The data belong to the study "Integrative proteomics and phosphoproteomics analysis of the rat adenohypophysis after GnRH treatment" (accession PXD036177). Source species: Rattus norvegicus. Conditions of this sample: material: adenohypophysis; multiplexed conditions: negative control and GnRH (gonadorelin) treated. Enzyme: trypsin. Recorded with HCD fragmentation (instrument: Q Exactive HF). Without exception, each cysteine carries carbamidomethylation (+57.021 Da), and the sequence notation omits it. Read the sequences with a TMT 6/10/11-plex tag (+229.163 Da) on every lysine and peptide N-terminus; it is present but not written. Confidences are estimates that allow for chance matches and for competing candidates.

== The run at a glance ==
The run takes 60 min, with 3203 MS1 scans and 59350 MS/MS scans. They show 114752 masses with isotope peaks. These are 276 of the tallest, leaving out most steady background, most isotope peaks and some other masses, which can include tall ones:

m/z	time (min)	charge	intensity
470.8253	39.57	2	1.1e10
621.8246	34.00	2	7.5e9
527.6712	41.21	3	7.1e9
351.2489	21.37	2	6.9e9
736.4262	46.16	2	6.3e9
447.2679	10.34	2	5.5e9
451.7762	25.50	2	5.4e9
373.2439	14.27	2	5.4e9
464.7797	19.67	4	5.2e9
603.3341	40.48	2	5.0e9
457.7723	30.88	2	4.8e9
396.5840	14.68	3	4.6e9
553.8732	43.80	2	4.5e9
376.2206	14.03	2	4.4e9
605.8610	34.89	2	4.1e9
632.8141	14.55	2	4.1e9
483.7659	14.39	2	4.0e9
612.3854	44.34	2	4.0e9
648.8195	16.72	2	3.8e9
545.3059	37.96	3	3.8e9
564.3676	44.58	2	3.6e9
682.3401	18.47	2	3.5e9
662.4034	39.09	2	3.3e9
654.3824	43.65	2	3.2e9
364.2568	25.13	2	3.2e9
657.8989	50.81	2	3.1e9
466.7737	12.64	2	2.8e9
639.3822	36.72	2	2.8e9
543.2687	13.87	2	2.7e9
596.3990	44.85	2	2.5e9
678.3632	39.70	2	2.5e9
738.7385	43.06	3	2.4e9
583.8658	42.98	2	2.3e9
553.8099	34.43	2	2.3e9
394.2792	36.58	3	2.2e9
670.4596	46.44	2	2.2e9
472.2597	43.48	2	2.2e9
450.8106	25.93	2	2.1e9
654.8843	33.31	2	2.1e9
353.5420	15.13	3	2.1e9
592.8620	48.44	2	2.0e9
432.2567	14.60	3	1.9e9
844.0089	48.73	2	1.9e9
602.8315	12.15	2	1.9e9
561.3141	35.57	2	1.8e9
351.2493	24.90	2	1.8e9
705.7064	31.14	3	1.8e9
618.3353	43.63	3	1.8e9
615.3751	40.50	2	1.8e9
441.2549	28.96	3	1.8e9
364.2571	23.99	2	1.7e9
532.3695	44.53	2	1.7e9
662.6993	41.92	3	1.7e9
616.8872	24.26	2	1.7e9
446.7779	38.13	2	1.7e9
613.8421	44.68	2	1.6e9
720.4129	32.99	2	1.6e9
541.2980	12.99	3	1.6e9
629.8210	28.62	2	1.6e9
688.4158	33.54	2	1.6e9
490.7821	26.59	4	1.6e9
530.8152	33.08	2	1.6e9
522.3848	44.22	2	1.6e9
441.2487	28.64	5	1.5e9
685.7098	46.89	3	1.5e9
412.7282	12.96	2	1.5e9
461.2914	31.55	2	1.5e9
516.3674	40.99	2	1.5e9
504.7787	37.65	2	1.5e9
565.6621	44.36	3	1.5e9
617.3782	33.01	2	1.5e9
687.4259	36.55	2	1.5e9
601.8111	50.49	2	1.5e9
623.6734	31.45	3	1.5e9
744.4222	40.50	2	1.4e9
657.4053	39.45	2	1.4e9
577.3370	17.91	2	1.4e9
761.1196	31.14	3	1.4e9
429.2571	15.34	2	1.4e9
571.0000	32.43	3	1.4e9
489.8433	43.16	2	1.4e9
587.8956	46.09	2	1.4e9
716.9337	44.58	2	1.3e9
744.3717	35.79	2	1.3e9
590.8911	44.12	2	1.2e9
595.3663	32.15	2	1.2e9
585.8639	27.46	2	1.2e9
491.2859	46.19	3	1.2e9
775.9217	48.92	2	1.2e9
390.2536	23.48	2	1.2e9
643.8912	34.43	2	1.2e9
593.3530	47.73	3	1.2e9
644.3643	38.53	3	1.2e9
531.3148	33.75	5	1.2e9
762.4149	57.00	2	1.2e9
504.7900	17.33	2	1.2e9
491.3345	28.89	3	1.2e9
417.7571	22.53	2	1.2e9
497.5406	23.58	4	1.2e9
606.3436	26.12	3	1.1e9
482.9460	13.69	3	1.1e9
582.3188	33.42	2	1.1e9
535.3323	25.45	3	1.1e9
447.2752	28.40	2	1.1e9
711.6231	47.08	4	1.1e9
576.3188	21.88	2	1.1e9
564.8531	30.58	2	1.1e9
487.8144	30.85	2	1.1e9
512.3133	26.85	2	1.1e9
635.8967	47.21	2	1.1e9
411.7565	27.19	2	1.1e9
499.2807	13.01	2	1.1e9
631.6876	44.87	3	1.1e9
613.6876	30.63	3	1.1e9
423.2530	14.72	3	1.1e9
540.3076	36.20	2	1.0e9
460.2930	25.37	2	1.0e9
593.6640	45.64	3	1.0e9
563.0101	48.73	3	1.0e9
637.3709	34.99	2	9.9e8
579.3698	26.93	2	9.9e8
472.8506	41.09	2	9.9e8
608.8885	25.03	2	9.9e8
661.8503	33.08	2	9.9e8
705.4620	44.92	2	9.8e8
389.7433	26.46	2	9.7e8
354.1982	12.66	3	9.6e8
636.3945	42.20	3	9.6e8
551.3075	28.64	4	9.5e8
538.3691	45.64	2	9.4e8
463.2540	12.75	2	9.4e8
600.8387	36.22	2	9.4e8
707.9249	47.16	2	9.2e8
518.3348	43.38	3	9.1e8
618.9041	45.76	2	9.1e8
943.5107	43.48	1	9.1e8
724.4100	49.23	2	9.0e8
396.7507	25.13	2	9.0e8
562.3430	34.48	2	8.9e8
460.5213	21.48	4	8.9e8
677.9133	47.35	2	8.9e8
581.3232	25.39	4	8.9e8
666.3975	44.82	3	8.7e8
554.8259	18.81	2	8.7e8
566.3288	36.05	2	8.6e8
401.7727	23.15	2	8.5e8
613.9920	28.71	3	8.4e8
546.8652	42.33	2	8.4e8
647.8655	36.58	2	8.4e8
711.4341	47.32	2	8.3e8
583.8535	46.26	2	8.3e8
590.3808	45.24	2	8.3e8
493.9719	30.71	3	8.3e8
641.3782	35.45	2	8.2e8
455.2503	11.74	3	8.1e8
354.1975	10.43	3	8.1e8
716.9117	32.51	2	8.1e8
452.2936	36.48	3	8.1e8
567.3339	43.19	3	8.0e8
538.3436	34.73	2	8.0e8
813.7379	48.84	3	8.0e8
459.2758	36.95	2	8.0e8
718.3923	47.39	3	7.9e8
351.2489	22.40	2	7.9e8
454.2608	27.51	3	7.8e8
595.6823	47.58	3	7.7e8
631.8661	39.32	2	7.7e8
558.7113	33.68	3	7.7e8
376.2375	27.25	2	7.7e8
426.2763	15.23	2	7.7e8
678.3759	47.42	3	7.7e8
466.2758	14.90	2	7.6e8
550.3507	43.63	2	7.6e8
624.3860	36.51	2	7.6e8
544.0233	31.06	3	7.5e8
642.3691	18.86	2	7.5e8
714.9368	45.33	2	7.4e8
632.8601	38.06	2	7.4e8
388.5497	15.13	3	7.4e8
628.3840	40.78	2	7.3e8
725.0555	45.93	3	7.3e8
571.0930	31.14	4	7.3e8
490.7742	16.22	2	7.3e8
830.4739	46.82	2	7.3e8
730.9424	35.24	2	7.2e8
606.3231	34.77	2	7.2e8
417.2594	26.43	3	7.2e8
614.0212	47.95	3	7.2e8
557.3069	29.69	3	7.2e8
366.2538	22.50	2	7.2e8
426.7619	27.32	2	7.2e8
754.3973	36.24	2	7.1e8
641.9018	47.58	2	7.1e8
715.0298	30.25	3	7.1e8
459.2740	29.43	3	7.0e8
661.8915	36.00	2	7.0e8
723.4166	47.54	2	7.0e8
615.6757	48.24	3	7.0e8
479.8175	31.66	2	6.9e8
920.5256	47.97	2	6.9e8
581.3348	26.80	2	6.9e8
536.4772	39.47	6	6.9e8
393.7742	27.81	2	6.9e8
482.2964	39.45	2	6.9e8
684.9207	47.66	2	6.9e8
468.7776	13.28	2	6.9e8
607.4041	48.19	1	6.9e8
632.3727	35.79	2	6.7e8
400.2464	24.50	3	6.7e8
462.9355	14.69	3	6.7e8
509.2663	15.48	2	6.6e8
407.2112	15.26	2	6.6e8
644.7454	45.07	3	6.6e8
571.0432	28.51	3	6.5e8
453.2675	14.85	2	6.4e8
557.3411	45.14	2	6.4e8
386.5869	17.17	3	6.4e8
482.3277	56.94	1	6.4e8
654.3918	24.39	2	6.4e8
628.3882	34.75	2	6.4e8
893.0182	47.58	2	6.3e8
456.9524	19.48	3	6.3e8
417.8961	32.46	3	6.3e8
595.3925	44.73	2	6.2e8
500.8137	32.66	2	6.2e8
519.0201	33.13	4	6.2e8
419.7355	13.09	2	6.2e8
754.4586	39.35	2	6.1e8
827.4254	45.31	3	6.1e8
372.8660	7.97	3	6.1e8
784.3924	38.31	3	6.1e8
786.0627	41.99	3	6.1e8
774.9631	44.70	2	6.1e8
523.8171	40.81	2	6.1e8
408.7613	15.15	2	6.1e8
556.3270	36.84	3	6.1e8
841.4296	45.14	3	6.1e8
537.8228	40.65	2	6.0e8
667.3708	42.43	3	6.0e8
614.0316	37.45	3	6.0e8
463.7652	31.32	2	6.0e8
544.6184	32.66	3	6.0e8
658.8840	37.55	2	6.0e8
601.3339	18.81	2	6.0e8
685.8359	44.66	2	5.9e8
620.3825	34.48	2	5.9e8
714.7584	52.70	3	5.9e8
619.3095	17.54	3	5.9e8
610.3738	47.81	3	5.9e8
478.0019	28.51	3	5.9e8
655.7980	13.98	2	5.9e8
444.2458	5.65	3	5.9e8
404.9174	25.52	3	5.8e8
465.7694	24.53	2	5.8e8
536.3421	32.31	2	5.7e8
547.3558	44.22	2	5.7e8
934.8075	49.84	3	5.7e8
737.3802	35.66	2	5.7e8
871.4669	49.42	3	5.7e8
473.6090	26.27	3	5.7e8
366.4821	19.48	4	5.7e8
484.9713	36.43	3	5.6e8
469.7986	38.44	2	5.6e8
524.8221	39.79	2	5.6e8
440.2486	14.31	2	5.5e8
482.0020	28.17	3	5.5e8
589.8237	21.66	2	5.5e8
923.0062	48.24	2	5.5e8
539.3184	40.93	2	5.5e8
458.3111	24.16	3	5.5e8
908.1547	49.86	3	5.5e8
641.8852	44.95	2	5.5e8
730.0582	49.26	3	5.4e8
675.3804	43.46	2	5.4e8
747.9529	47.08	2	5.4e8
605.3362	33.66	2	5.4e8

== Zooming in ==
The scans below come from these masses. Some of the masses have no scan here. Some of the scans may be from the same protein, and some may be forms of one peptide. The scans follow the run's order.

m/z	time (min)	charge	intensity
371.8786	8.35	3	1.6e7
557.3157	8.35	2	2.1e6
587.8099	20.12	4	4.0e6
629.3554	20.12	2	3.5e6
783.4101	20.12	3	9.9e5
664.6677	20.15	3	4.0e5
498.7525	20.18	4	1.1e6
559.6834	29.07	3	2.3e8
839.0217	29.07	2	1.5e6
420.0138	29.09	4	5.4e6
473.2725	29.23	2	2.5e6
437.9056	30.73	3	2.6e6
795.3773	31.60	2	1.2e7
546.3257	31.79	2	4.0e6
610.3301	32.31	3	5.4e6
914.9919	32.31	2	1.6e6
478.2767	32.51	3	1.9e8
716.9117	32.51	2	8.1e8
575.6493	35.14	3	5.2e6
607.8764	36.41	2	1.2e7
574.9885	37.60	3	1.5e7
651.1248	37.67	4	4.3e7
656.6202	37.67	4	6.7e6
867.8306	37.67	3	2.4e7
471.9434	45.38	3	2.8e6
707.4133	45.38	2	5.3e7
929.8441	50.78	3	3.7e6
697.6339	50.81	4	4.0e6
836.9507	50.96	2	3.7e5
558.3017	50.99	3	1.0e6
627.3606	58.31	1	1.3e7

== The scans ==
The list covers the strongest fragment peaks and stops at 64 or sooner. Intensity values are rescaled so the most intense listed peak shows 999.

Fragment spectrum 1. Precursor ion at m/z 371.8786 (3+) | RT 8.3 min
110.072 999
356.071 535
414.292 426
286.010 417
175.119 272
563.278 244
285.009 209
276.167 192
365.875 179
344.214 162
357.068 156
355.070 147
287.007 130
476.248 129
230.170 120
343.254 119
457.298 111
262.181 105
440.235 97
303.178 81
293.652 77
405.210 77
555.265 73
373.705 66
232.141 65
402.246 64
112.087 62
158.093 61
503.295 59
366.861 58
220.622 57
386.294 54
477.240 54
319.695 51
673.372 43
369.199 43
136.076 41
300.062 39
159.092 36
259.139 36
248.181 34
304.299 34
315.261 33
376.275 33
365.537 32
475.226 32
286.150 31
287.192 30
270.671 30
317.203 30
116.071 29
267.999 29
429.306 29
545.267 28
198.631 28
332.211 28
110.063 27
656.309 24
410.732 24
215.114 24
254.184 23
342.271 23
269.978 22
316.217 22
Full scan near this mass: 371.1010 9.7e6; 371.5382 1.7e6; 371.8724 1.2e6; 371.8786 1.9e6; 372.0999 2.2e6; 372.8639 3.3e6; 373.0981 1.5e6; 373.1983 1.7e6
Putative peptide: IAHSAETR
Probability: 99%
Protein: Tudor and KH domain-containing protein (Tdrkh, A6K2Q7)
What each peak is: y1 (175.119) | y2 (276.167) | y3 (405.210) | y4 (476.248) | y5 (563.278) | b1 (343.254) | b2 (414.292) | b4++ (319.695) | y1-NH3 (158.093) | y2-NH3 (259.139) | y5-H2O (545.267) | b6-H2O++ (410.732) | a1 (315.261) | a2 (386.294) | precursor-H2O+++ (365.875) | Imm-H (110.072) | Imm-R-NH3 (112.087) | tag ion (230.170)

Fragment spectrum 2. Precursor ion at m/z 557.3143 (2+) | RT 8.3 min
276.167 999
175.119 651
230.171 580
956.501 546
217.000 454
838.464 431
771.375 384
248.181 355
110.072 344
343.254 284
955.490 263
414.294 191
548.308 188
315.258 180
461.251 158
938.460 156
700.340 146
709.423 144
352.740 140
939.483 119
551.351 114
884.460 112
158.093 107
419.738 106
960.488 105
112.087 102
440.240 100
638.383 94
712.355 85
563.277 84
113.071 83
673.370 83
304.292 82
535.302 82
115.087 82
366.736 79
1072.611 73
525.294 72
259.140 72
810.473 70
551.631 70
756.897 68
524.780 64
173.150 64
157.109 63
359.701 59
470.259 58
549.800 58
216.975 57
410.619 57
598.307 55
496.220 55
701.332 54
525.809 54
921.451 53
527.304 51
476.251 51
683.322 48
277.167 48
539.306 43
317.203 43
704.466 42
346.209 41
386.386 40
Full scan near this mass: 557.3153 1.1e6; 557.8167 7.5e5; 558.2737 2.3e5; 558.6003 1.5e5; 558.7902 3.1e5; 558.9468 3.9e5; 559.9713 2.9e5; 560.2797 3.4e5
Same neutral mass as scan 1, at another charge and at about the same time. Recurring here: that scan's b1, b2, y1, y2, y4 and y5.
Putative peptide: IAHSAETR
Probability: 99%
Protein: Tudor and KH domain-containing protein (Tdrkh, A6K2Q7)
What each peak is: y1 (175.119) | y2 (276.167) | y4 (476.251) | y5 (563.277) | y6 (700.340) | y7 (771.375) | b1 (343.254) | b2 (414.294) | b3 (551.351) | b4 (638.383) | b5 (709.423) | b6 (838.464) | b6++ (419.738) | b7++ (470.259) | y1-H2O (157.109) | y1-NH3 (158.093) | y2-NH3 (259.140) | b5-H2O++ (346.209) | b7-H2O++ (461.251) | a1 (315.258) | a6 (810.473) | precursor-H2O++ (548.308) | Imm-H (110.072) | Imm-R-NH3 (112.087) | tag ion (230.171)

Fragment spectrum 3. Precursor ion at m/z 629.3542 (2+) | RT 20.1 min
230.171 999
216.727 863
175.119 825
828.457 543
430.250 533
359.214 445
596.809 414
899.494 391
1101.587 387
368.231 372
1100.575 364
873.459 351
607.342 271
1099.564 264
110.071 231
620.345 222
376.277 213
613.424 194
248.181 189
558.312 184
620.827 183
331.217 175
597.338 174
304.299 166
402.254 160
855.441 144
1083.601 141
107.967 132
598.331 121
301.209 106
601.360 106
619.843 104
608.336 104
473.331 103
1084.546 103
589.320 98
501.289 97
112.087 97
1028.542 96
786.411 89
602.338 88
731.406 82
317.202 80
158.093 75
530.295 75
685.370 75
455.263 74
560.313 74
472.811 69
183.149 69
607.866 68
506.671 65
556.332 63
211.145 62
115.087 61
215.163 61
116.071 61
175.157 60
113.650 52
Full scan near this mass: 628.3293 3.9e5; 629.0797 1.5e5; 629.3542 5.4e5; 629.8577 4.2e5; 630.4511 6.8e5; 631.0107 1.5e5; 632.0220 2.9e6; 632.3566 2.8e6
Putative peptide: EAPGTTSPLR
Probability: 99%
Protein: RAS protein activator like 1 (Rasal1, D3ZHY9)
What each peak is: y1 (175.119) | y7 (731.406) | y8 (828.457) | y9 (899.494) | b1 (359.214) | b2 (430.250) | b5 (685.370) | b6 (786.411) | b7 (873.459) | b9 (1083.601) | y1-NH3 (158.093) | y3-NH3 (368.231) | y4-NH3 (455.263) | b7-H2O (855.441) | a1 (331.217) | a2 (402.254) | precursor-H2O++ (620.345) | Imm-R-NH3 (112.087) | tag ion (230.171)

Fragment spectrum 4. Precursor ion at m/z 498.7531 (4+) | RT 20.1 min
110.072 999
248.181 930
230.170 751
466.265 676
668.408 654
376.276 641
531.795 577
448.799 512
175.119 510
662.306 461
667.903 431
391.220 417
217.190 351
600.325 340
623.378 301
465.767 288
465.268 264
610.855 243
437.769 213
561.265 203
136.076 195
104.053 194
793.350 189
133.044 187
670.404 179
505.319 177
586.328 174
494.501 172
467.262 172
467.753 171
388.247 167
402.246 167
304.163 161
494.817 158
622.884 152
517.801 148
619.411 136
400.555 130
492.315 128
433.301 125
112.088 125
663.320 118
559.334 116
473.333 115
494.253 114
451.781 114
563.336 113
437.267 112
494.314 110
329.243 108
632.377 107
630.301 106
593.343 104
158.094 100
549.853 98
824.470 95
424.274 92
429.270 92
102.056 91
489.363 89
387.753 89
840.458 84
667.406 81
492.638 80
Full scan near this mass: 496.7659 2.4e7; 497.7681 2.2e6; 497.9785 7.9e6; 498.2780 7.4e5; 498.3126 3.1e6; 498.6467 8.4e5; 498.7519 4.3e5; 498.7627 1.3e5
Putative peptide: EKWCHMTQEER
Probability: 99%
Protein: SBF1/SBF2 domain-containing protein (6430548M08Rikl, A6IZL7)
What each peak is: y1 (175.119) | y2 (304.163) | y4 (561.265) | y5 (662.306) | y6 (793.350) | b3++ (451.781) | b4++ (531.795) | b5++ (600.325) | b5+++ (400.555) | y1-NH3 (158.094) | precursor-H2O++++ (494.253) | precursor-NH3++++ (494.501) | Imm-E (102.056) | Imm-M (104.053) | Imm-H (110.072) | Imm-R-NH3 (112.088) | Imm-C(cam) (133.044) | tag ion (230.170)

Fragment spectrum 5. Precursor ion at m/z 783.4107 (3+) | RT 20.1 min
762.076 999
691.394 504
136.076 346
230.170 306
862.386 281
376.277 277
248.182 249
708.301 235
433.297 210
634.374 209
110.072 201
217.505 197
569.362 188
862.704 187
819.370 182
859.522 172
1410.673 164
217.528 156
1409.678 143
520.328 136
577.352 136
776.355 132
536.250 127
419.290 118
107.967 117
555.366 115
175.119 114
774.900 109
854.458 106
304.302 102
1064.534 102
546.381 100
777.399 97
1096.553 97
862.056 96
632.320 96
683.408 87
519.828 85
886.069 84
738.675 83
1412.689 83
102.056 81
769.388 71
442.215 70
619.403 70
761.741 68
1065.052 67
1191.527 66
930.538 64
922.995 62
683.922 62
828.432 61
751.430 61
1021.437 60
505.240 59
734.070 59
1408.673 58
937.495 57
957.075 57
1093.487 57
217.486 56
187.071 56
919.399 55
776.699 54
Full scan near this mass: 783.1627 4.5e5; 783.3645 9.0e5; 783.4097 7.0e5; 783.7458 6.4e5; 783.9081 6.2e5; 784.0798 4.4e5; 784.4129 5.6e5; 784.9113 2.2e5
Putative peptide: KIHGGSVVEM[Oxidation]QGDEMTR
Probability: 90%
Protein: Isocitrate dehydrogenase [NADP] cytoplasmic (Idh1, P41562)
What each peak is: y1 (175.119) | y4 (536.250) | y6 (708.301) | b3++ (419.290) | b6++ (519.828) | b7++ (569.362) | b9++ (683.408) | y8-CH4SO (919.399) | precursor-CH4SO+++ (762.076) | precursor-H2O+++ (777.399) | Imm-E (102.056) | Imm-H (110.072) | tag ion (230.170)

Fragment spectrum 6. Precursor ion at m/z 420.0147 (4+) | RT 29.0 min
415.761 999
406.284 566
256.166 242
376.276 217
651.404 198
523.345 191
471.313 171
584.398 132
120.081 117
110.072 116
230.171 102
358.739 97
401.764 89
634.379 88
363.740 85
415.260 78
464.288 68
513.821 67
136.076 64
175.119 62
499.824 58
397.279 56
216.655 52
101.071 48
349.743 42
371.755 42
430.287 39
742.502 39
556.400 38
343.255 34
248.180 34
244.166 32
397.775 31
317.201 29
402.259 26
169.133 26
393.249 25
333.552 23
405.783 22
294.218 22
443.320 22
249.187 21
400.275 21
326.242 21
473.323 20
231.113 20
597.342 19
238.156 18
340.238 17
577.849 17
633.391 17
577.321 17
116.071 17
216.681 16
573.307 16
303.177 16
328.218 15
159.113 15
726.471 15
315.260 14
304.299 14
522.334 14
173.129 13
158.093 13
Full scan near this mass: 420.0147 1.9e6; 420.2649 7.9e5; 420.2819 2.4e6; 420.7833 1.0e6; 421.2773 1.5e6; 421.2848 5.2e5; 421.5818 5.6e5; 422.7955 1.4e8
Putative peptide: KENPVQFK
Probability: 99%
Protein: Ezrin (Ezr, P31977)
What each peak is: y1 (376.276) | y2 (523.345) | y3 (651.404) | b1++ (294.218) | b2++ (358.739) | b3++ (415.761) | b4++ (464.288) | b5++ (513.821) | b6++ (577.849) | y3-H2O (633.391) | y3-NH3 (634.379) | Imm-Q (101.071) | Imm-F (120.081) | tag ion (230.171)

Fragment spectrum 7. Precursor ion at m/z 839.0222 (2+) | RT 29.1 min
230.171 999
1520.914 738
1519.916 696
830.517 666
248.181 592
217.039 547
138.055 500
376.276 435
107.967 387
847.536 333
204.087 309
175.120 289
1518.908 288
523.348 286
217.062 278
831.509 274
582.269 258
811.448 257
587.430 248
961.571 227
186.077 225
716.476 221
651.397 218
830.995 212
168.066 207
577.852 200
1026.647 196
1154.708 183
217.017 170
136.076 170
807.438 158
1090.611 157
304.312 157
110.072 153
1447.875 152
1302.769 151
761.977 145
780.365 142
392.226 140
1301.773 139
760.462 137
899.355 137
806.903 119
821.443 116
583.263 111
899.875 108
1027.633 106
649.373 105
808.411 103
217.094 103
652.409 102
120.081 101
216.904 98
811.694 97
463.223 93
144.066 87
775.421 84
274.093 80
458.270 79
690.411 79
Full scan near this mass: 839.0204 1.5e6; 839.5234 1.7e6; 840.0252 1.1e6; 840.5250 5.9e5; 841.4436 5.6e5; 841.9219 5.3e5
The same neutral mass as scan 6, at another charge and at about the same time. Recurring here: scan 6's b6++, y1, y2 and y3.
Putative peptide: KENPVQFK
Probability: 99%
Protein: Ezrin (Ezr, P31977)
What each peak is: y1 (376.276) | y2 (523.348) | y3 (651.397) | y5 (847.536) | y6 (961.571) | y7 (1090.611) | b1 (587.430) | b2 (716.476) | b3 (830.517) | b5 (1026.647) | b6 (1154.708) | b6++ (577.852) | b7 (1301.773) | Imm-F (120.081) | tag ion (230.171) | b7 M+1 (1302.769)

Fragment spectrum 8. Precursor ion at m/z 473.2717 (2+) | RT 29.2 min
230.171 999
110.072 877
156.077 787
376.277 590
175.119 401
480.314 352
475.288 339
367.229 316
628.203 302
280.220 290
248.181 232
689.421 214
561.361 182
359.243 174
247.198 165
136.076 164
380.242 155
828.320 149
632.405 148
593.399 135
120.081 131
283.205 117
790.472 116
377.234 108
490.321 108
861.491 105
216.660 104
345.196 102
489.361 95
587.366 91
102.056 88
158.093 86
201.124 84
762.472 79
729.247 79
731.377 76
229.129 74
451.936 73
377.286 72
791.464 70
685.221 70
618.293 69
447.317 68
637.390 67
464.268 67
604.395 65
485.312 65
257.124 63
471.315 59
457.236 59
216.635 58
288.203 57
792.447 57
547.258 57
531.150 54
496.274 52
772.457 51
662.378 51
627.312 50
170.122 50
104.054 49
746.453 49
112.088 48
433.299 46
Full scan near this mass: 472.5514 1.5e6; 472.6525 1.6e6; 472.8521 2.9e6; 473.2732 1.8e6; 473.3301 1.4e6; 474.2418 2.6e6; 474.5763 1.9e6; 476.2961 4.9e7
Putative peptide: FLAAGTH
Probability: 98%
Protein: Small ribosomal subunit protein uS2 (Rpsa, P38983)
What each peak is: y1 (156.077) | y2 (257.124) | b1 (377.234) | b2 (490.321) | b3 (561.361) | b4 (632.405) | b5 (689.421) | b6 (790.472) | b6-H2O (772.457) | a6 (762.472) | precursor-H2O++ (464.268) | Imm-H (110.072) | Imm-F (120.081) | tag ion (230.171)

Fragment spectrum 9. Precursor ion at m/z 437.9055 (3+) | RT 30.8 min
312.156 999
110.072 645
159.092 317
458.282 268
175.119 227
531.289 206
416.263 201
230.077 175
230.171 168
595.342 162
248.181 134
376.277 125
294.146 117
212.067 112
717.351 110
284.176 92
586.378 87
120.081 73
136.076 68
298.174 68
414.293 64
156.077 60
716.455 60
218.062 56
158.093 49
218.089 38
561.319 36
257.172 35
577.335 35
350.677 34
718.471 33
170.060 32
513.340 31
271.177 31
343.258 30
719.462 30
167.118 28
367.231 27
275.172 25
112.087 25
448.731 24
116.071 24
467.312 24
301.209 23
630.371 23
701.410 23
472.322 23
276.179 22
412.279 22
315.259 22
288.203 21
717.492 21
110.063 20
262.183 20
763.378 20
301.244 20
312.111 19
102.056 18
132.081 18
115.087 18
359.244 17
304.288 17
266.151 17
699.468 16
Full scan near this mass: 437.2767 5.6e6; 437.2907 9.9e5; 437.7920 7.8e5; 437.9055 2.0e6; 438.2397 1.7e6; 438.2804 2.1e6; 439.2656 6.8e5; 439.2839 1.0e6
Putative peptide: IN[Deamidated]HWDGAIR
Probability: 99%
Protein: Tubulin-specific chaperone D (rCG_35584, A6HLP7)
What each peak is: y1 (175.119) | y2 (288.203) | y3 (359.244) | y4 (416.263) | y5 (531.289) | y5++ (266.151) | b1 (343.258) | b2 (458.282) | b3 (595.342) | b3++ (298.174) | b5++ (448.731) | y1-NH3 (158.093) | y2-NH3 (271.177) | y6-NH3++ (350.677) | b3-H2O (577.335) | a1 (315.259) | Imm-H (110.072) | Imm-R-NH3 (112.087) | Imm-W (159.092) | tag ion (230.171)

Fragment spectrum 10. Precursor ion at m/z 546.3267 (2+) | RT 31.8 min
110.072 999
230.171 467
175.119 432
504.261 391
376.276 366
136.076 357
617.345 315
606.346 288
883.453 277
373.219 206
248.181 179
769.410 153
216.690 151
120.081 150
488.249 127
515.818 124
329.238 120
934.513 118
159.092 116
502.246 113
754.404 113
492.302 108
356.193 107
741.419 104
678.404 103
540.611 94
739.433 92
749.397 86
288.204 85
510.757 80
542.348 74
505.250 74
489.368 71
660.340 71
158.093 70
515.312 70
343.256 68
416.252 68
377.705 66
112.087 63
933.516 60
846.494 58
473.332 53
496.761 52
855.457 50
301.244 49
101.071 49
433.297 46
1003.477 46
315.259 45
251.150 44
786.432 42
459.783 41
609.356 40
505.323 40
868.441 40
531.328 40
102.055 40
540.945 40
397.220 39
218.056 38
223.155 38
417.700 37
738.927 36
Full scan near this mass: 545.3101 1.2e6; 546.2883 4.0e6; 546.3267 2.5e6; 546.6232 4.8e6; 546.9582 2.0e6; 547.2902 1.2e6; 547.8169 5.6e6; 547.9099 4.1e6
Putative peptide: LSTFPAAR
Probability: 90%
Protein: UEV and lactate/malate dehyrogenase domains (Uevld, A0A8I6ALM7)
What each peak is: y1 (175.119) | y7 (749.397) | b1 (343.256) | b4 (678.404) | b6 (846.494) | y1-NH3 (158.093) | y4-NH3 (397.220) | a1 (315.259) | Imm-R-NH3 (112.087) | Imm-F (120.081) | tag ion (230.171)

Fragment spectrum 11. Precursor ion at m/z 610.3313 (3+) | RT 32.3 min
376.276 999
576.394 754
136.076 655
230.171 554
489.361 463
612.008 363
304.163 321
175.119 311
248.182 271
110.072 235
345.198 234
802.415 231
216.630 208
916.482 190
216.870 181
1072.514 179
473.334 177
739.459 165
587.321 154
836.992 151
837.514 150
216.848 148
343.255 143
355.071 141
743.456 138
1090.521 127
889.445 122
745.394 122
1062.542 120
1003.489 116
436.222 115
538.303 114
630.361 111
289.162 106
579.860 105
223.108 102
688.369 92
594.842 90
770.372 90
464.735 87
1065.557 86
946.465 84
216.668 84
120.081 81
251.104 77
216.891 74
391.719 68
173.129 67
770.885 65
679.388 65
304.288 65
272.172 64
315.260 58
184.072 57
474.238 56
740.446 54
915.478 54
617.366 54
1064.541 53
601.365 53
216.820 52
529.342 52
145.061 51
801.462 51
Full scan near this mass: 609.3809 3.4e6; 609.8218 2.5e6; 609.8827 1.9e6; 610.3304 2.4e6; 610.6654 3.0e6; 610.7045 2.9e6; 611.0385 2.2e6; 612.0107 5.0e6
Putative peptide: IEDTGGSGGSYSIK
Probability: 99%
Protein: Beclin-1 (Becn1, Q91XJ1)
What each peak is: y1 (376.276) | y2 (489.361) | y3 (576.394) | y4 (739.459) | b1 (343.255) | b3 (587.321) | b4 (688.369) | b5 (745.394) | b6 (802.415) | b7 (889.445) | b8 (946.465) | b9 (1003.489) | b10 (1090.521) | b10-H2O (1072.514) | a1 (315.260) | int. GS (145.061) | int. SY-CO (223.108) | int. SY (251.104) | Imm-Y (136.076) | tag ion (230.171)

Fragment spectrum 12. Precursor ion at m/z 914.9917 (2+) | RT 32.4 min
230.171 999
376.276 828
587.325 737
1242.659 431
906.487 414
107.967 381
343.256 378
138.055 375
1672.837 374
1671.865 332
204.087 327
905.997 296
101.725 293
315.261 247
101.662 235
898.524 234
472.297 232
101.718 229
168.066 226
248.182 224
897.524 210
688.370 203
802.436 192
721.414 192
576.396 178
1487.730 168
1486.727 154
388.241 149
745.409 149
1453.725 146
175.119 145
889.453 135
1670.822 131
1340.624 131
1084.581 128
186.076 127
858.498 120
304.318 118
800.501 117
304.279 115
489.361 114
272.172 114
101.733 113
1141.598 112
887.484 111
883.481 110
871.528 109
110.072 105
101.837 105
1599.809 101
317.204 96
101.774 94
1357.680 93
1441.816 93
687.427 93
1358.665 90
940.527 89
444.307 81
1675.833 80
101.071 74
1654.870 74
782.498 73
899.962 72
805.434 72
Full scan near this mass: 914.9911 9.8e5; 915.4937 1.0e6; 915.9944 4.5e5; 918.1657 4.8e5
Same neutral mass as scan 11, in a different charge state and at about the same time. The peaks in common include that scan's b1, b3, b4, b7, y1, y2 and y3.
Putative peptide: IEDTGGSGGSYSIK
Probability: 99%
Protein: Beclin-1 (Becn1, Q91XJ1)
What each peak is: y1 (376.276) | y2 (489.361) | y3 (576.396) | y7 (940.527) | y9 (1084.581) | y10 (1141.598) | y11 (1242.659) | y12 (1357.680) | y13 (1486.727) | b1 (343.256) | b2 (472.297) | b3 (587.325) | b4 (688.370) | b7 (889.453) | b12 (1340.624) | b13 (1453.725) | a1 (315.261) | a2 (444.307) | precursor-H2O++ (905.997) | precursor-NH3++ (906.487) | tag ion (230.171) | y13 M+1 (1487.730)

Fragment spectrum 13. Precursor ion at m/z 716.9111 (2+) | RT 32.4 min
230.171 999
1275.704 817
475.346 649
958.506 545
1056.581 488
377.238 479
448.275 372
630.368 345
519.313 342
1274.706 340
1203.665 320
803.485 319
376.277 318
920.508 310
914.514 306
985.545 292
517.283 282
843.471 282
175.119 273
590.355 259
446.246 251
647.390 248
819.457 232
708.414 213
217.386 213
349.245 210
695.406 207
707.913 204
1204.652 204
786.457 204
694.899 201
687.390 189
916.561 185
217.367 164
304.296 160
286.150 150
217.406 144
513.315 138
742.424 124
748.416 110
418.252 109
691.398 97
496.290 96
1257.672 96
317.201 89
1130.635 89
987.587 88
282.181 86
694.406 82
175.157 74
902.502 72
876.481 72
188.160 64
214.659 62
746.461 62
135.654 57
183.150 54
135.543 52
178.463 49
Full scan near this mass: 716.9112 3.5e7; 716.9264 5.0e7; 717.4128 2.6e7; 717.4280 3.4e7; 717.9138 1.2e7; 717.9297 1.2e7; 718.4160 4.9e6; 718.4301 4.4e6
Putative peptide: FAAATGATPIAGR
Probability: 99%
Protein: Small ribosomal subunit protein uS2 (Rpsa, P38983)
What each peak is: y1 (175.119) | y5 (513.315) | y8 (742.424) | y9 (843.471) | y10 (914.514) | y11 (985.545) | y12 (1056.581) | b1 (377.238) | b2 (448.275) | b3 (519.313) | b4 (590.355) | b5 (691.398) | b6 (748.416) | b7 (819.457) | b8 (920.508) | b10 (1130.635) | y3-NH3 (286.150) | y5-NH3 (496.290) | b8-H2O (902.502) | a1 (349.245) | precursor-H2O++ (707.913) | int. PIA (282.181) | tag ion (230.171) | precursor-H2O++ M+1 (708.414)
Another precursor seems to contribute: SEALGVGDVK (2+, m/z 716.93): y1 (376.277) | b2 (446.246) | y2 (475.346) | b3 (517.283) | b4 (630.368) | y4 (647.390) | b5 (687.390) | y5 (746.461) | b6 (786.457) | y6 (803.485) | y7 (916.561) | b8 (958.506)

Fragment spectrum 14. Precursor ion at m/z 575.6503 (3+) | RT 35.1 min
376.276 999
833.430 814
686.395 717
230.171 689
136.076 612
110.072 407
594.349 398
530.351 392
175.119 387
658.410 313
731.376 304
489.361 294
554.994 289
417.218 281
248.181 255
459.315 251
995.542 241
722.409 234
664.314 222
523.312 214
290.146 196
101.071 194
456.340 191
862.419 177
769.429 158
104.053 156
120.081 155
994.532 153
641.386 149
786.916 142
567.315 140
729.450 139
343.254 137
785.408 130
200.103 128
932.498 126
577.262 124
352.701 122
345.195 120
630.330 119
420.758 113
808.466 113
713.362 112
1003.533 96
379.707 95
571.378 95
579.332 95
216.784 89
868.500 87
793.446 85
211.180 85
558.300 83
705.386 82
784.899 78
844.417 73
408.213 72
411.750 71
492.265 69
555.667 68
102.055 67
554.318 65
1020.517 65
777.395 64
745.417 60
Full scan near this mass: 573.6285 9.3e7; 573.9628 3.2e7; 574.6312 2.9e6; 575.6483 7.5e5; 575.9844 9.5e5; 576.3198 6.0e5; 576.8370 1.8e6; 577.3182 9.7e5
Putative peptide: LIDDM[Oxidation]VAQAM[Oxidation]K
Probability: 99%
Protein: Isocitrate dehydrogenase [NADP] cytoplasmic (Idh1, P41562)
What each peak is: y1 (376.276) | y2 (523.312) | y3 (594.349) | y4 (722.409) | y5 (793.446) | b1 (343.254) | b2 (456.340) | b4 (686.395) | b5 (833.430) | b6 (932.498) | b7 (1003.533) | y2-CH4SO (459.315) | y3-CH4SO (530.351) | y4-CH4SO (658.410) | y4-NH3 (705.386) | y5-CH4SO (729.450) | b5-CH4SO (769.429) | b6-CH4SO (868.500) | precursor-CH4SO+++ (554.318) | Imm-Q (101.071) | Imm-M (104.053) | tag ion (230.171)

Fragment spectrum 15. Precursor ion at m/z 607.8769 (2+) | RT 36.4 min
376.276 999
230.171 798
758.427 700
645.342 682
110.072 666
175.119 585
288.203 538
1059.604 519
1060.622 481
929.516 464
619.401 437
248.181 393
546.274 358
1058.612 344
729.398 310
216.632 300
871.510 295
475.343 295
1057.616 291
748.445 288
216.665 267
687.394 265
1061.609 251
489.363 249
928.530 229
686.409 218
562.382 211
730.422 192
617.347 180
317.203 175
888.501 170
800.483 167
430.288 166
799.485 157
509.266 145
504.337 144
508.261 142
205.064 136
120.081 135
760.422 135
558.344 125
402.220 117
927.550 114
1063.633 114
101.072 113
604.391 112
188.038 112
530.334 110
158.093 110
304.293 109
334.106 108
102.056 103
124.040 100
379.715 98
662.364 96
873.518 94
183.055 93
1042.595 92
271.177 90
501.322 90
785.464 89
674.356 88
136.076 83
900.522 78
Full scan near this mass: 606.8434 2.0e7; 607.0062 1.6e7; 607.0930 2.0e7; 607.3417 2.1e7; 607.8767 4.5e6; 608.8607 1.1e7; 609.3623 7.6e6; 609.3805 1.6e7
Putative peptide: SLAANLQLR
Probability: 90%
Protein: Tubulin-specific chaperone D (rCG_35584, A6HLP7)
What each peak is: y1 (175.119) | y2 (288.203) | y7 (785.464) | b1 (317.203) | b2 (430.288) | b3 (501.322) | b5 (686.409) | b6 (799.485) | b7 (927.550) | y1-NH3 (158.093) | y2-NH3 (271.177) | Imm-Q (101.072) | tag ion (230.171)
Another precursor seems to contribute: SDNVLLGM[Oxidation]EGSVK (3+, m/z 608.34): y1 (376.276) | y2 (475.343) | b3 (546.274) | y3 (562.382) | y4 (619.401) | b4 (645.342) | y5 (748.445) | b5 (758.427) | b6 (871.510) | b7 (928.530)

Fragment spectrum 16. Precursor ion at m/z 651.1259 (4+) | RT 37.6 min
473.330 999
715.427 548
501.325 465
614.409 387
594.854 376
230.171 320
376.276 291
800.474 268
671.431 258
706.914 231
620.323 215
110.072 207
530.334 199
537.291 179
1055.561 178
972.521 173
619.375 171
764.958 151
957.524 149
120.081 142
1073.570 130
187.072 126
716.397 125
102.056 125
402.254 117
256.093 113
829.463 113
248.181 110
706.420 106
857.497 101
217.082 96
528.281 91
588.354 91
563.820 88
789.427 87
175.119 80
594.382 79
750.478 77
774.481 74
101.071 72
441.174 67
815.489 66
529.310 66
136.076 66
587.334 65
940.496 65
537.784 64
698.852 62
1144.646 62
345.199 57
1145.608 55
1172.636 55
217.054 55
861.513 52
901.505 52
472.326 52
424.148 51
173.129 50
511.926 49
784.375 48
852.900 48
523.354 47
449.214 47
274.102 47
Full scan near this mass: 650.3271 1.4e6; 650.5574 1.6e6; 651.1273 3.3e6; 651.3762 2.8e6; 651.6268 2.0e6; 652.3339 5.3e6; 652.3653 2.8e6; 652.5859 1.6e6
Putative peptide: TAVLGEGDTVQLENKDPK
Probability: 99%
Protein: Pirin (Pir, Q5M827)
What each peak is: y1 (376.276) | y2 (473.330) | y3 (588.354) | y5++ (530.334) | y6++ (594.854) | y8++ (715.427) | y9++ (764.958) | y10++ (815.489) | y12++ (901.505) | b2 (402.254) | b3 (501.325) | b4 (614.409) | b5 (671.431) | b6 (800.474) | b7 (857.497) | b8 (972.521) | b9 (1073.570) | b10 (1172.636) | y8-H2O++ (706.420) | y8-NH3++ (706.914) | y13-NH3++ (957.524) | b9-H2O (1055.561) | a10 (1144.646) | int. GE (187.072) | int. DT (217.082) | int. GDT-H2O (256.093) | int. GDT (274.102) | int. NKD (587.334) | Imm-Q (101.071) | Imm-E (102.056) | tag ion (230.171)

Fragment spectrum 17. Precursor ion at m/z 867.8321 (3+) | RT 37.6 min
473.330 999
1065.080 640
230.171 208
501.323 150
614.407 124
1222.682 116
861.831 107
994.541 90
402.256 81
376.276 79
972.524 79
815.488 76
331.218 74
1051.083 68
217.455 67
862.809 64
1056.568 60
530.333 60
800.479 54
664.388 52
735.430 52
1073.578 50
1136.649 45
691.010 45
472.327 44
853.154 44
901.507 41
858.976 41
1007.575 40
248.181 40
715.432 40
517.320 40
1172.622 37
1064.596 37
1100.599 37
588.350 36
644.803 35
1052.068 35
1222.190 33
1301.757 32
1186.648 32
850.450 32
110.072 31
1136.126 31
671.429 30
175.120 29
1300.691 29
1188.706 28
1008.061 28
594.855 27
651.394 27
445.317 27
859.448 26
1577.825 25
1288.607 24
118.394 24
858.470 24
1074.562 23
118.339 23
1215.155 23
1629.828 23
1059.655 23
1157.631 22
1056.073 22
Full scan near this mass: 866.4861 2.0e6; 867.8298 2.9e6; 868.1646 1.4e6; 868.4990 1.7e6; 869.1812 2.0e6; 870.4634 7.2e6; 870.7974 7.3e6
The same neutral mass as scan 16, in a different charge state and at about the same time. Recurring here: that scan's y1, y2, y3, y5++, y6++, y8++, y10++ and y12++.
Putative peptide: TAVLGEGDTVQLENKDPK
Probability: 99%
Protein: Pirin (Pir, Q5M827)
What each peak is: y1 (376.276) | y2 (473.330) | y3 (588.350) | y5 (1059.655) | y5++ (530.333) | y6 (1188.706) | y6++ (594.855) | y7++ (651.394) | y8++ (715.432) | y10++ (815.488) | y12++ (901.507) | y14++ (994.541) | y15++ (1051.083) | y16++ (1100.599) | y17++ (1136.126) | b1 (331.218) | b2 (402.256) | b3 (501.323) | b4 (614.407) | b5 (671.429) | b6 (800.479) | b8 (972.524) | b9 (1073.578) | b10 (1172.622) | b11 (1300.691) | b15++ (1007.575) | b16++ (1065.080) | b16-H2O++ (1056.073) | b16-NH3++ (1056.568) | precursor-H2O+++ (861.831) | tag ion (230.171)

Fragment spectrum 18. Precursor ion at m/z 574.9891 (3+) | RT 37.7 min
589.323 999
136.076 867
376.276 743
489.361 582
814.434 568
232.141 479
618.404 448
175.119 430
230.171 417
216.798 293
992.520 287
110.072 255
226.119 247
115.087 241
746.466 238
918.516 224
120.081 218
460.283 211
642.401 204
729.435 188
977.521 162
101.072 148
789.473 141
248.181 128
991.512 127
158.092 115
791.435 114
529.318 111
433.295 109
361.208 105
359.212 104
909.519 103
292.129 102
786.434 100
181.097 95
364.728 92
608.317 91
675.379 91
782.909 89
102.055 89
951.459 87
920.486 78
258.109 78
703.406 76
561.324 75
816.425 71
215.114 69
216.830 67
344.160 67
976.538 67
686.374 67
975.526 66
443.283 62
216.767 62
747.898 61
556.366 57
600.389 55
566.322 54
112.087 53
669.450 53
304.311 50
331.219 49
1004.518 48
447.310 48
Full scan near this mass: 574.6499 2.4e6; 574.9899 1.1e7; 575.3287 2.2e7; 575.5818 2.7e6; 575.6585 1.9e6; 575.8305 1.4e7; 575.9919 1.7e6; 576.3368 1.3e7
Putative peptide: MVEPQYQELK
Probability: 99%
Protein: Pirin (Pir, Q5M827)
What each peak is: y1 (376.276) | y2 (489.361) | y3 (618.404) | y4 (746.466) | y5 (909.519) | b1 (361.208) | b2 (460.283) | b3 (589.323) | b4 (686.374) | b5 (814.434) | y3-H2O (600.389) | y4-NH3 (729.435) | y4-H2O++ (364.728) | a3 (561.324) | a5 (786.434) | int. PQ (226.119) | int. QE (258.109) | int. QY (292.129) | Imm-Q (101.072) | Imm-E (102.055) | Imm-Y (136.076) | tag ion (230.171)
Another precursor seems to contribute: EGLLFEGR (2+, m/z 575.33): y1 (175.119) | y2 (232.141) | b3 (529.318) | b4 (642.401) | b5 (789.473) | b6 (918.516)

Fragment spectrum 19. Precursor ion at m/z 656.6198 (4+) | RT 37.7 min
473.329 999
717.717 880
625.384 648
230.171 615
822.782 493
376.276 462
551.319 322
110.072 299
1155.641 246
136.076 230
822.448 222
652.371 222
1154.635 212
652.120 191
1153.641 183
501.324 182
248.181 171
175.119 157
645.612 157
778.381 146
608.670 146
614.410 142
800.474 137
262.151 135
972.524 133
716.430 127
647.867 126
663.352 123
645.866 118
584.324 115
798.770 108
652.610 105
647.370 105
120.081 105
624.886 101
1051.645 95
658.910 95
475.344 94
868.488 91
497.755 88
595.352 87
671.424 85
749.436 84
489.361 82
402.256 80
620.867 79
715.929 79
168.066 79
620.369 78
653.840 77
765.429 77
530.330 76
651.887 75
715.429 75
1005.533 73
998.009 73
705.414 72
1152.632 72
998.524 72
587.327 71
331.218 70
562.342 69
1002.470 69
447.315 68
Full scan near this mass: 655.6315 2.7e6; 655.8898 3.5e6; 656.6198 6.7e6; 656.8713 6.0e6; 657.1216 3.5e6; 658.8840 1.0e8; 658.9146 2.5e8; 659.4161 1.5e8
Putative peptide: unknown

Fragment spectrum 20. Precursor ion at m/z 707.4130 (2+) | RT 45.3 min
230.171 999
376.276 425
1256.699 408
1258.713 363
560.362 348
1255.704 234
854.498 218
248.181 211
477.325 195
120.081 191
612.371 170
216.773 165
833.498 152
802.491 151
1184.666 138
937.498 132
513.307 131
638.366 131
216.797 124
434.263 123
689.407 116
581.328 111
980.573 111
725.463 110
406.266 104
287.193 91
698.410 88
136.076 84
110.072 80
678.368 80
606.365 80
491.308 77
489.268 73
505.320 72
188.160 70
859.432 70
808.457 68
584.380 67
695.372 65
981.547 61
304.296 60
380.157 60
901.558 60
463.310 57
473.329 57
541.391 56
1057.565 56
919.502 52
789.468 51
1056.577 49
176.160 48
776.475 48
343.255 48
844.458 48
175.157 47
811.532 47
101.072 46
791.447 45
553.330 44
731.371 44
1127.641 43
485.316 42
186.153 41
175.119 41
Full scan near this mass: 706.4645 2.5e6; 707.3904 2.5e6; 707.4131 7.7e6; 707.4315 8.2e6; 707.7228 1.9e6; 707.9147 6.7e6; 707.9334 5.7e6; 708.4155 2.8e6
Putative peptide: GFFGGLETK
Probability: 99%
Protein: SBF1/SBF2 domain-containing protein (6430548M08Rikl, A6IZL7)
What each peak is: y1 (376.276) | y2 (477.325) | y3 (606.365) | y5 (776.475) | y6 (833.498) | y7 (980.573) | y8 (1127.641) | b1 (287.193) | b2 (434.263) | b3 (581.328) | b5 (695.372) | b6 (808.457) | b7 (937.498) | b7-H2O (919.502) | a2 (406.266) | a3 (553.330) | precursor-H2O++ (698.410) | Imm-F (120.081) | tag ion (230.171)

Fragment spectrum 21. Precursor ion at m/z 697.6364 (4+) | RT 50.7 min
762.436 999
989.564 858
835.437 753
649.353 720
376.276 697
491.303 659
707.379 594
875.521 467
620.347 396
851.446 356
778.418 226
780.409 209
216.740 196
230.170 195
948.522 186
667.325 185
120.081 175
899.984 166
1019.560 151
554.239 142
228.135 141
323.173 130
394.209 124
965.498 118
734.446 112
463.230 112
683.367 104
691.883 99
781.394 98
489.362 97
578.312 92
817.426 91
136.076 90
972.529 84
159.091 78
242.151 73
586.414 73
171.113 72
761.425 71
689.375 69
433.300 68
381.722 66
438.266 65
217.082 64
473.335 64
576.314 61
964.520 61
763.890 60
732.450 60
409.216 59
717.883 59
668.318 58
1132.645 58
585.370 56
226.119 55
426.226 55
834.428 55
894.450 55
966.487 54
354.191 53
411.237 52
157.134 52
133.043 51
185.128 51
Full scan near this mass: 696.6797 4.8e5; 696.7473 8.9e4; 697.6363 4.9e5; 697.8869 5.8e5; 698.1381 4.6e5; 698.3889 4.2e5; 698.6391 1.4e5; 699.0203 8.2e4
Putative peptide: NFSAIINPPQACILAIGASEDK
Probability: 99%
Protein: Dihydrolipoyllysine-residue acetyltransferase component of pyruvate dehydrogenase complex, mitochondrial (Dlat, P08461)
What each peak is: y1 (376.276) | y2 (491.303) | y3 (620.347) | y4 (707.379) | y4++ (354.191) | y5 (778.418) | y6 (835.437) | y7 (948.522) | y8 (1019.560) | y9 (1132.645) | y15++ (899.984) | b3 (578.312) | b4 (649.353) | b5 (762.436) | b6 (875.521) | b7 (989.564) | y6-H2O (817.426) | y6-H2O++ (409.216) | b7-NH3 (972.529) | a5 (734.446) | int. AI-CO (157.134) | int. IG (171.113) | int. AI (185.128) | int. SE (217.082) | int. PQ (226.119) | int. IN (228.135) | int. AIG (242.151) | int. PPQ (323.173) | int. PPQA (394.209) | int. PPQAC (554.239) | int. PPQACI (667.325) | Imm-F (120.081) | Imm-C(cam) (133.043) | tag ion (230.170)

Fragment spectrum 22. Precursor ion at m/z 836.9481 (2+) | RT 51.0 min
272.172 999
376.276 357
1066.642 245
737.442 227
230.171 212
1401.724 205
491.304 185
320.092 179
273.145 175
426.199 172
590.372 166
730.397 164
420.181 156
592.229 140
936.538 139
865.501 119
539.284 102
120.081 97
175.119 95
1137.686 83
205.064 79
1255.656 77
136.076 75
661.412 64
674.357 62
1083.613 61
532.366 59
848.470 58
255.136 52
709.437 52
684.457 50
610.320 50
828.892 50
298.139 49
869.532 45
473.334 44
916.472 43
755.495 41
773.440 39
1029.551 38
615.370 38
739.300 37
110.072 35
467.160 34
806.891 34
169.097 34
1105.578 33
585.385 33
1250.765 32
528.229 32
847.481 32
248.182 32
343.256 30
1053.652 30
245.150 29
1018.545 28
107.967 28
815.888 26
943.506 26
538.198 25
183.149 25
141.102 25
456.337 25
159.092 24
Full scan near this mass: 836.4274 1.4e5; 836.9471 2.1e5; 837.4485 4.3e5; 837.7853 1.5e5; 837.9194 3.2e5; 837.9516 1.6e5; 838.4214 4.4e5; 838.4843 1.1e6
Putative peptide: SNLADWLGSLDPR
Probability: 99%
Protein: NAD(+) hydrolase SARM1 (Sarm1, D3ZUM2)
What each peak is: y1 (175.119) | y2 (272.172) | y8 (943.506) | b4 (615.370) | b5 (730.397) | b6 (916.472) | b7 (1029.551) | b11 (1401.724) | Imm-W (159.092) | tag ion (230.171)

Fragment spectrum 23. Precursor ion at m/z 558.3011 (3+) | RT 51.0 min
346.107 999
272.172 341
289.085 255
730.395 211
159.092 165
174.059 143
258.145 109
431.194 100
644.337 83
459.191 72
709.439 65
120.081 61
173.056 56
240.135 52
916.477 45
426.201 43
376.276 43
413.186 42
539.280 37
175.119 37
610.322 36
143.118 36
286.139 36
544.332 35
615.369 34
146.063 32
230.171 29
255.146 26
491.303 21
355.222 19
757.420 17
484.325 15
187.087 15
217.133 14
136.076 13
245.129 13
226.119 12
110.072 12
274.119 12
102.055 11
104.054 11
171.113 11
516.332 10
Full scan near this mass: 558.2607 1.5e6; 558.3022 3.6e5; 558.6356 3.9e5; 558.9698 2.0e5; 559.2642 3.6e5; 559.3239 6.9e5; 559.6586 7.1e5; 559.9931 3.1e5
Same neutral mass as scan 22, in a different charge state and at about the same time. Recurring here: that scan's b4, b5, b6, y1 and y2.
Putative peptide: SNLADWLGSLDPR
Probability: 99%
Protein: NAD(+) hydrolase SARM1 (Sarm1, D3ZUM2)
What each peak is: y1 (175.119) | y2 (272.172) | y6 (644.337) | y7 (757.420) | b3 (544.332) | b4 (615.369) | b5 (730.395) | b6 (916.477) | y2-NH3 (255.146) | a3 (516.332) | int. LGS-H2O (240.135) | int. LGS (258.145) | Imm-W (159.092) | tag ion (230.171)

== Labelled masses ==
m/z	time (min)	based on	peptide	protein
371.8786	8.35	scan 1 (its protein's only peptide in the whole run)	IAHSAETR	Tdrkh (rests on one peptide)
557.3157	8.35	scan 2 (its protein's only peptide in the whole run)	IAHSAETR	Tdrkh (rests on one peptide)
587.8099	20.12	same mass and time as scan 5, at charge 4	KIHGGSVVEM[Oxidation]QGDEMTR	Idh1
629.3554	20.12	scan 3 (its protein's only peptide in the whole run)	EAPGTTSPLR	Rasal1 (rests on one peptide)
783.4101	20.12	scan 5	KIHGGSVVEM[Oxidation]QGDEMTR	Idh1
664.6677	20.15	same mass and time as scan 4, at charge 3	EKWCHMTQEER	SBF1/SBF2 domain-containing protein (A6IZL7)
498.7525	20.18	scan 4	EKWCHMTQEER	SBF1/SBF2 domain-containing protein (A6IZL7)
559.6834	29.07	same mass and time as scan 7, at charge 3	KENPVQFK	Ezr
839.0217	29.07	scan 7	KENPVQFK	Ezr
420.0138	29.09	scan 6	KENPVQFK	Ezr
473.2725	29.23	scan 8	FLAAGTH	Rpsa
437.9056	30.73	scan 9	IN[Deamidated]HWDGAIR	Tubulin-specific chaperone D (A6HLP7)
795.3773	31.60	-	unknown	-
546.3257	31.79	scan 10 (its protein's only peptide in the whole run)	LSTFPAAR	Uevld (rests on one peptide)
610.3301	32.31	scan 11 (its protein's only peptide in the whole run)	IEDTGGSGGSYSIK	Becn1 (rests on one peptide)
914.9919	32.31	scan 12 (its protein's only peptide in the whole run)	IEDTGGSGGSYSIK	Becn1 (rests on one peptide)
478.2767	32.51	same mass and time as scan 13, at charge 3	FAAATGATPIAGR	Rpsa
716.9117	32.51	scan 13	FAAATGATPIAGR	Rpsa
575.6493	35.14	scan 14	LIDDM[Oxidation]VAQAM[Oxidation]K	Idh1
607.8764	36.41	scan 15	SLAANLQLR	Tubulin-specific chaperone D (A6HLP7)
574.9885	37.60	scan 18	MVEPQYQELK	Pir
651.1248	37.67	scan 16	TAVLGEGDTVQLENKDPK	Pir
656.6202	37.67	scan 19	unknown	-
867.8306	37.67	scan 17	TAVLGEGDTVQLENKDPK	Pir
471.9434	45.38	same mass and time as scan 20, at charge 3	GFFGGLETK	SBF1/SBF2 domain-containing protein (A6IZL7)
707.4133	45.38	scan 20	GFFGGLETK	SBF1/SBF2 domain-containing protein (A6IZL7)
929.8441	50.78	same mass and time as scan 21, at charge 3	NFSAIINPPQACILAIGASEDK	Dlat
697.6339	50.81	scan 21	NFSAIINPPQACILAIGASEDK	Dlat
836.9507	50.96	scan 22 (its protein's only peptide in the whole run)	SNLADWLGSLDPR	Sarm1 (rests on one peptide)
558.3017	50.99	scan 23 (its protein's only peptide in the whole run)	SNLADWLGSLDPR	Sarm1 (rests on one peptide)
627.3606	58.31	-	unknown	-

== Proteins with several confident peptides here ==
- Scans 4 and 20: 2 peptides of SBF1/SBF2 domain-containing protein (6430548M08Rikl, A6IZL7). These scans cover residues 239-247 and 334-344 of its 407 residues.
- Scans 5 and 14: 2 peptides of Isocitrate dehydrogenase [NADP] cytoplasmic (Idh1, P41562). These scans cover residues 4-20 and 250-260 of its 414 residues.
- Scans 8 and 13: 2 peptides of Small ribosomal subunit protein uS2 (Rpsa, P38983). These scans cover residues 18-24 and 90-102 of its 295 residues.
- Scans 9 and 15: 2 peptides of Tubulin-specific chaperone D (rCG_35584, A6HLP7). These scans cover residues 324-332 and 574-582 of its 1172 residues.
- Scans 16, 17 and 18: 2 peptides of Pirin (Pir, Q5M827). These scans cover residues 126-135 and 217-234 of its 291 residues.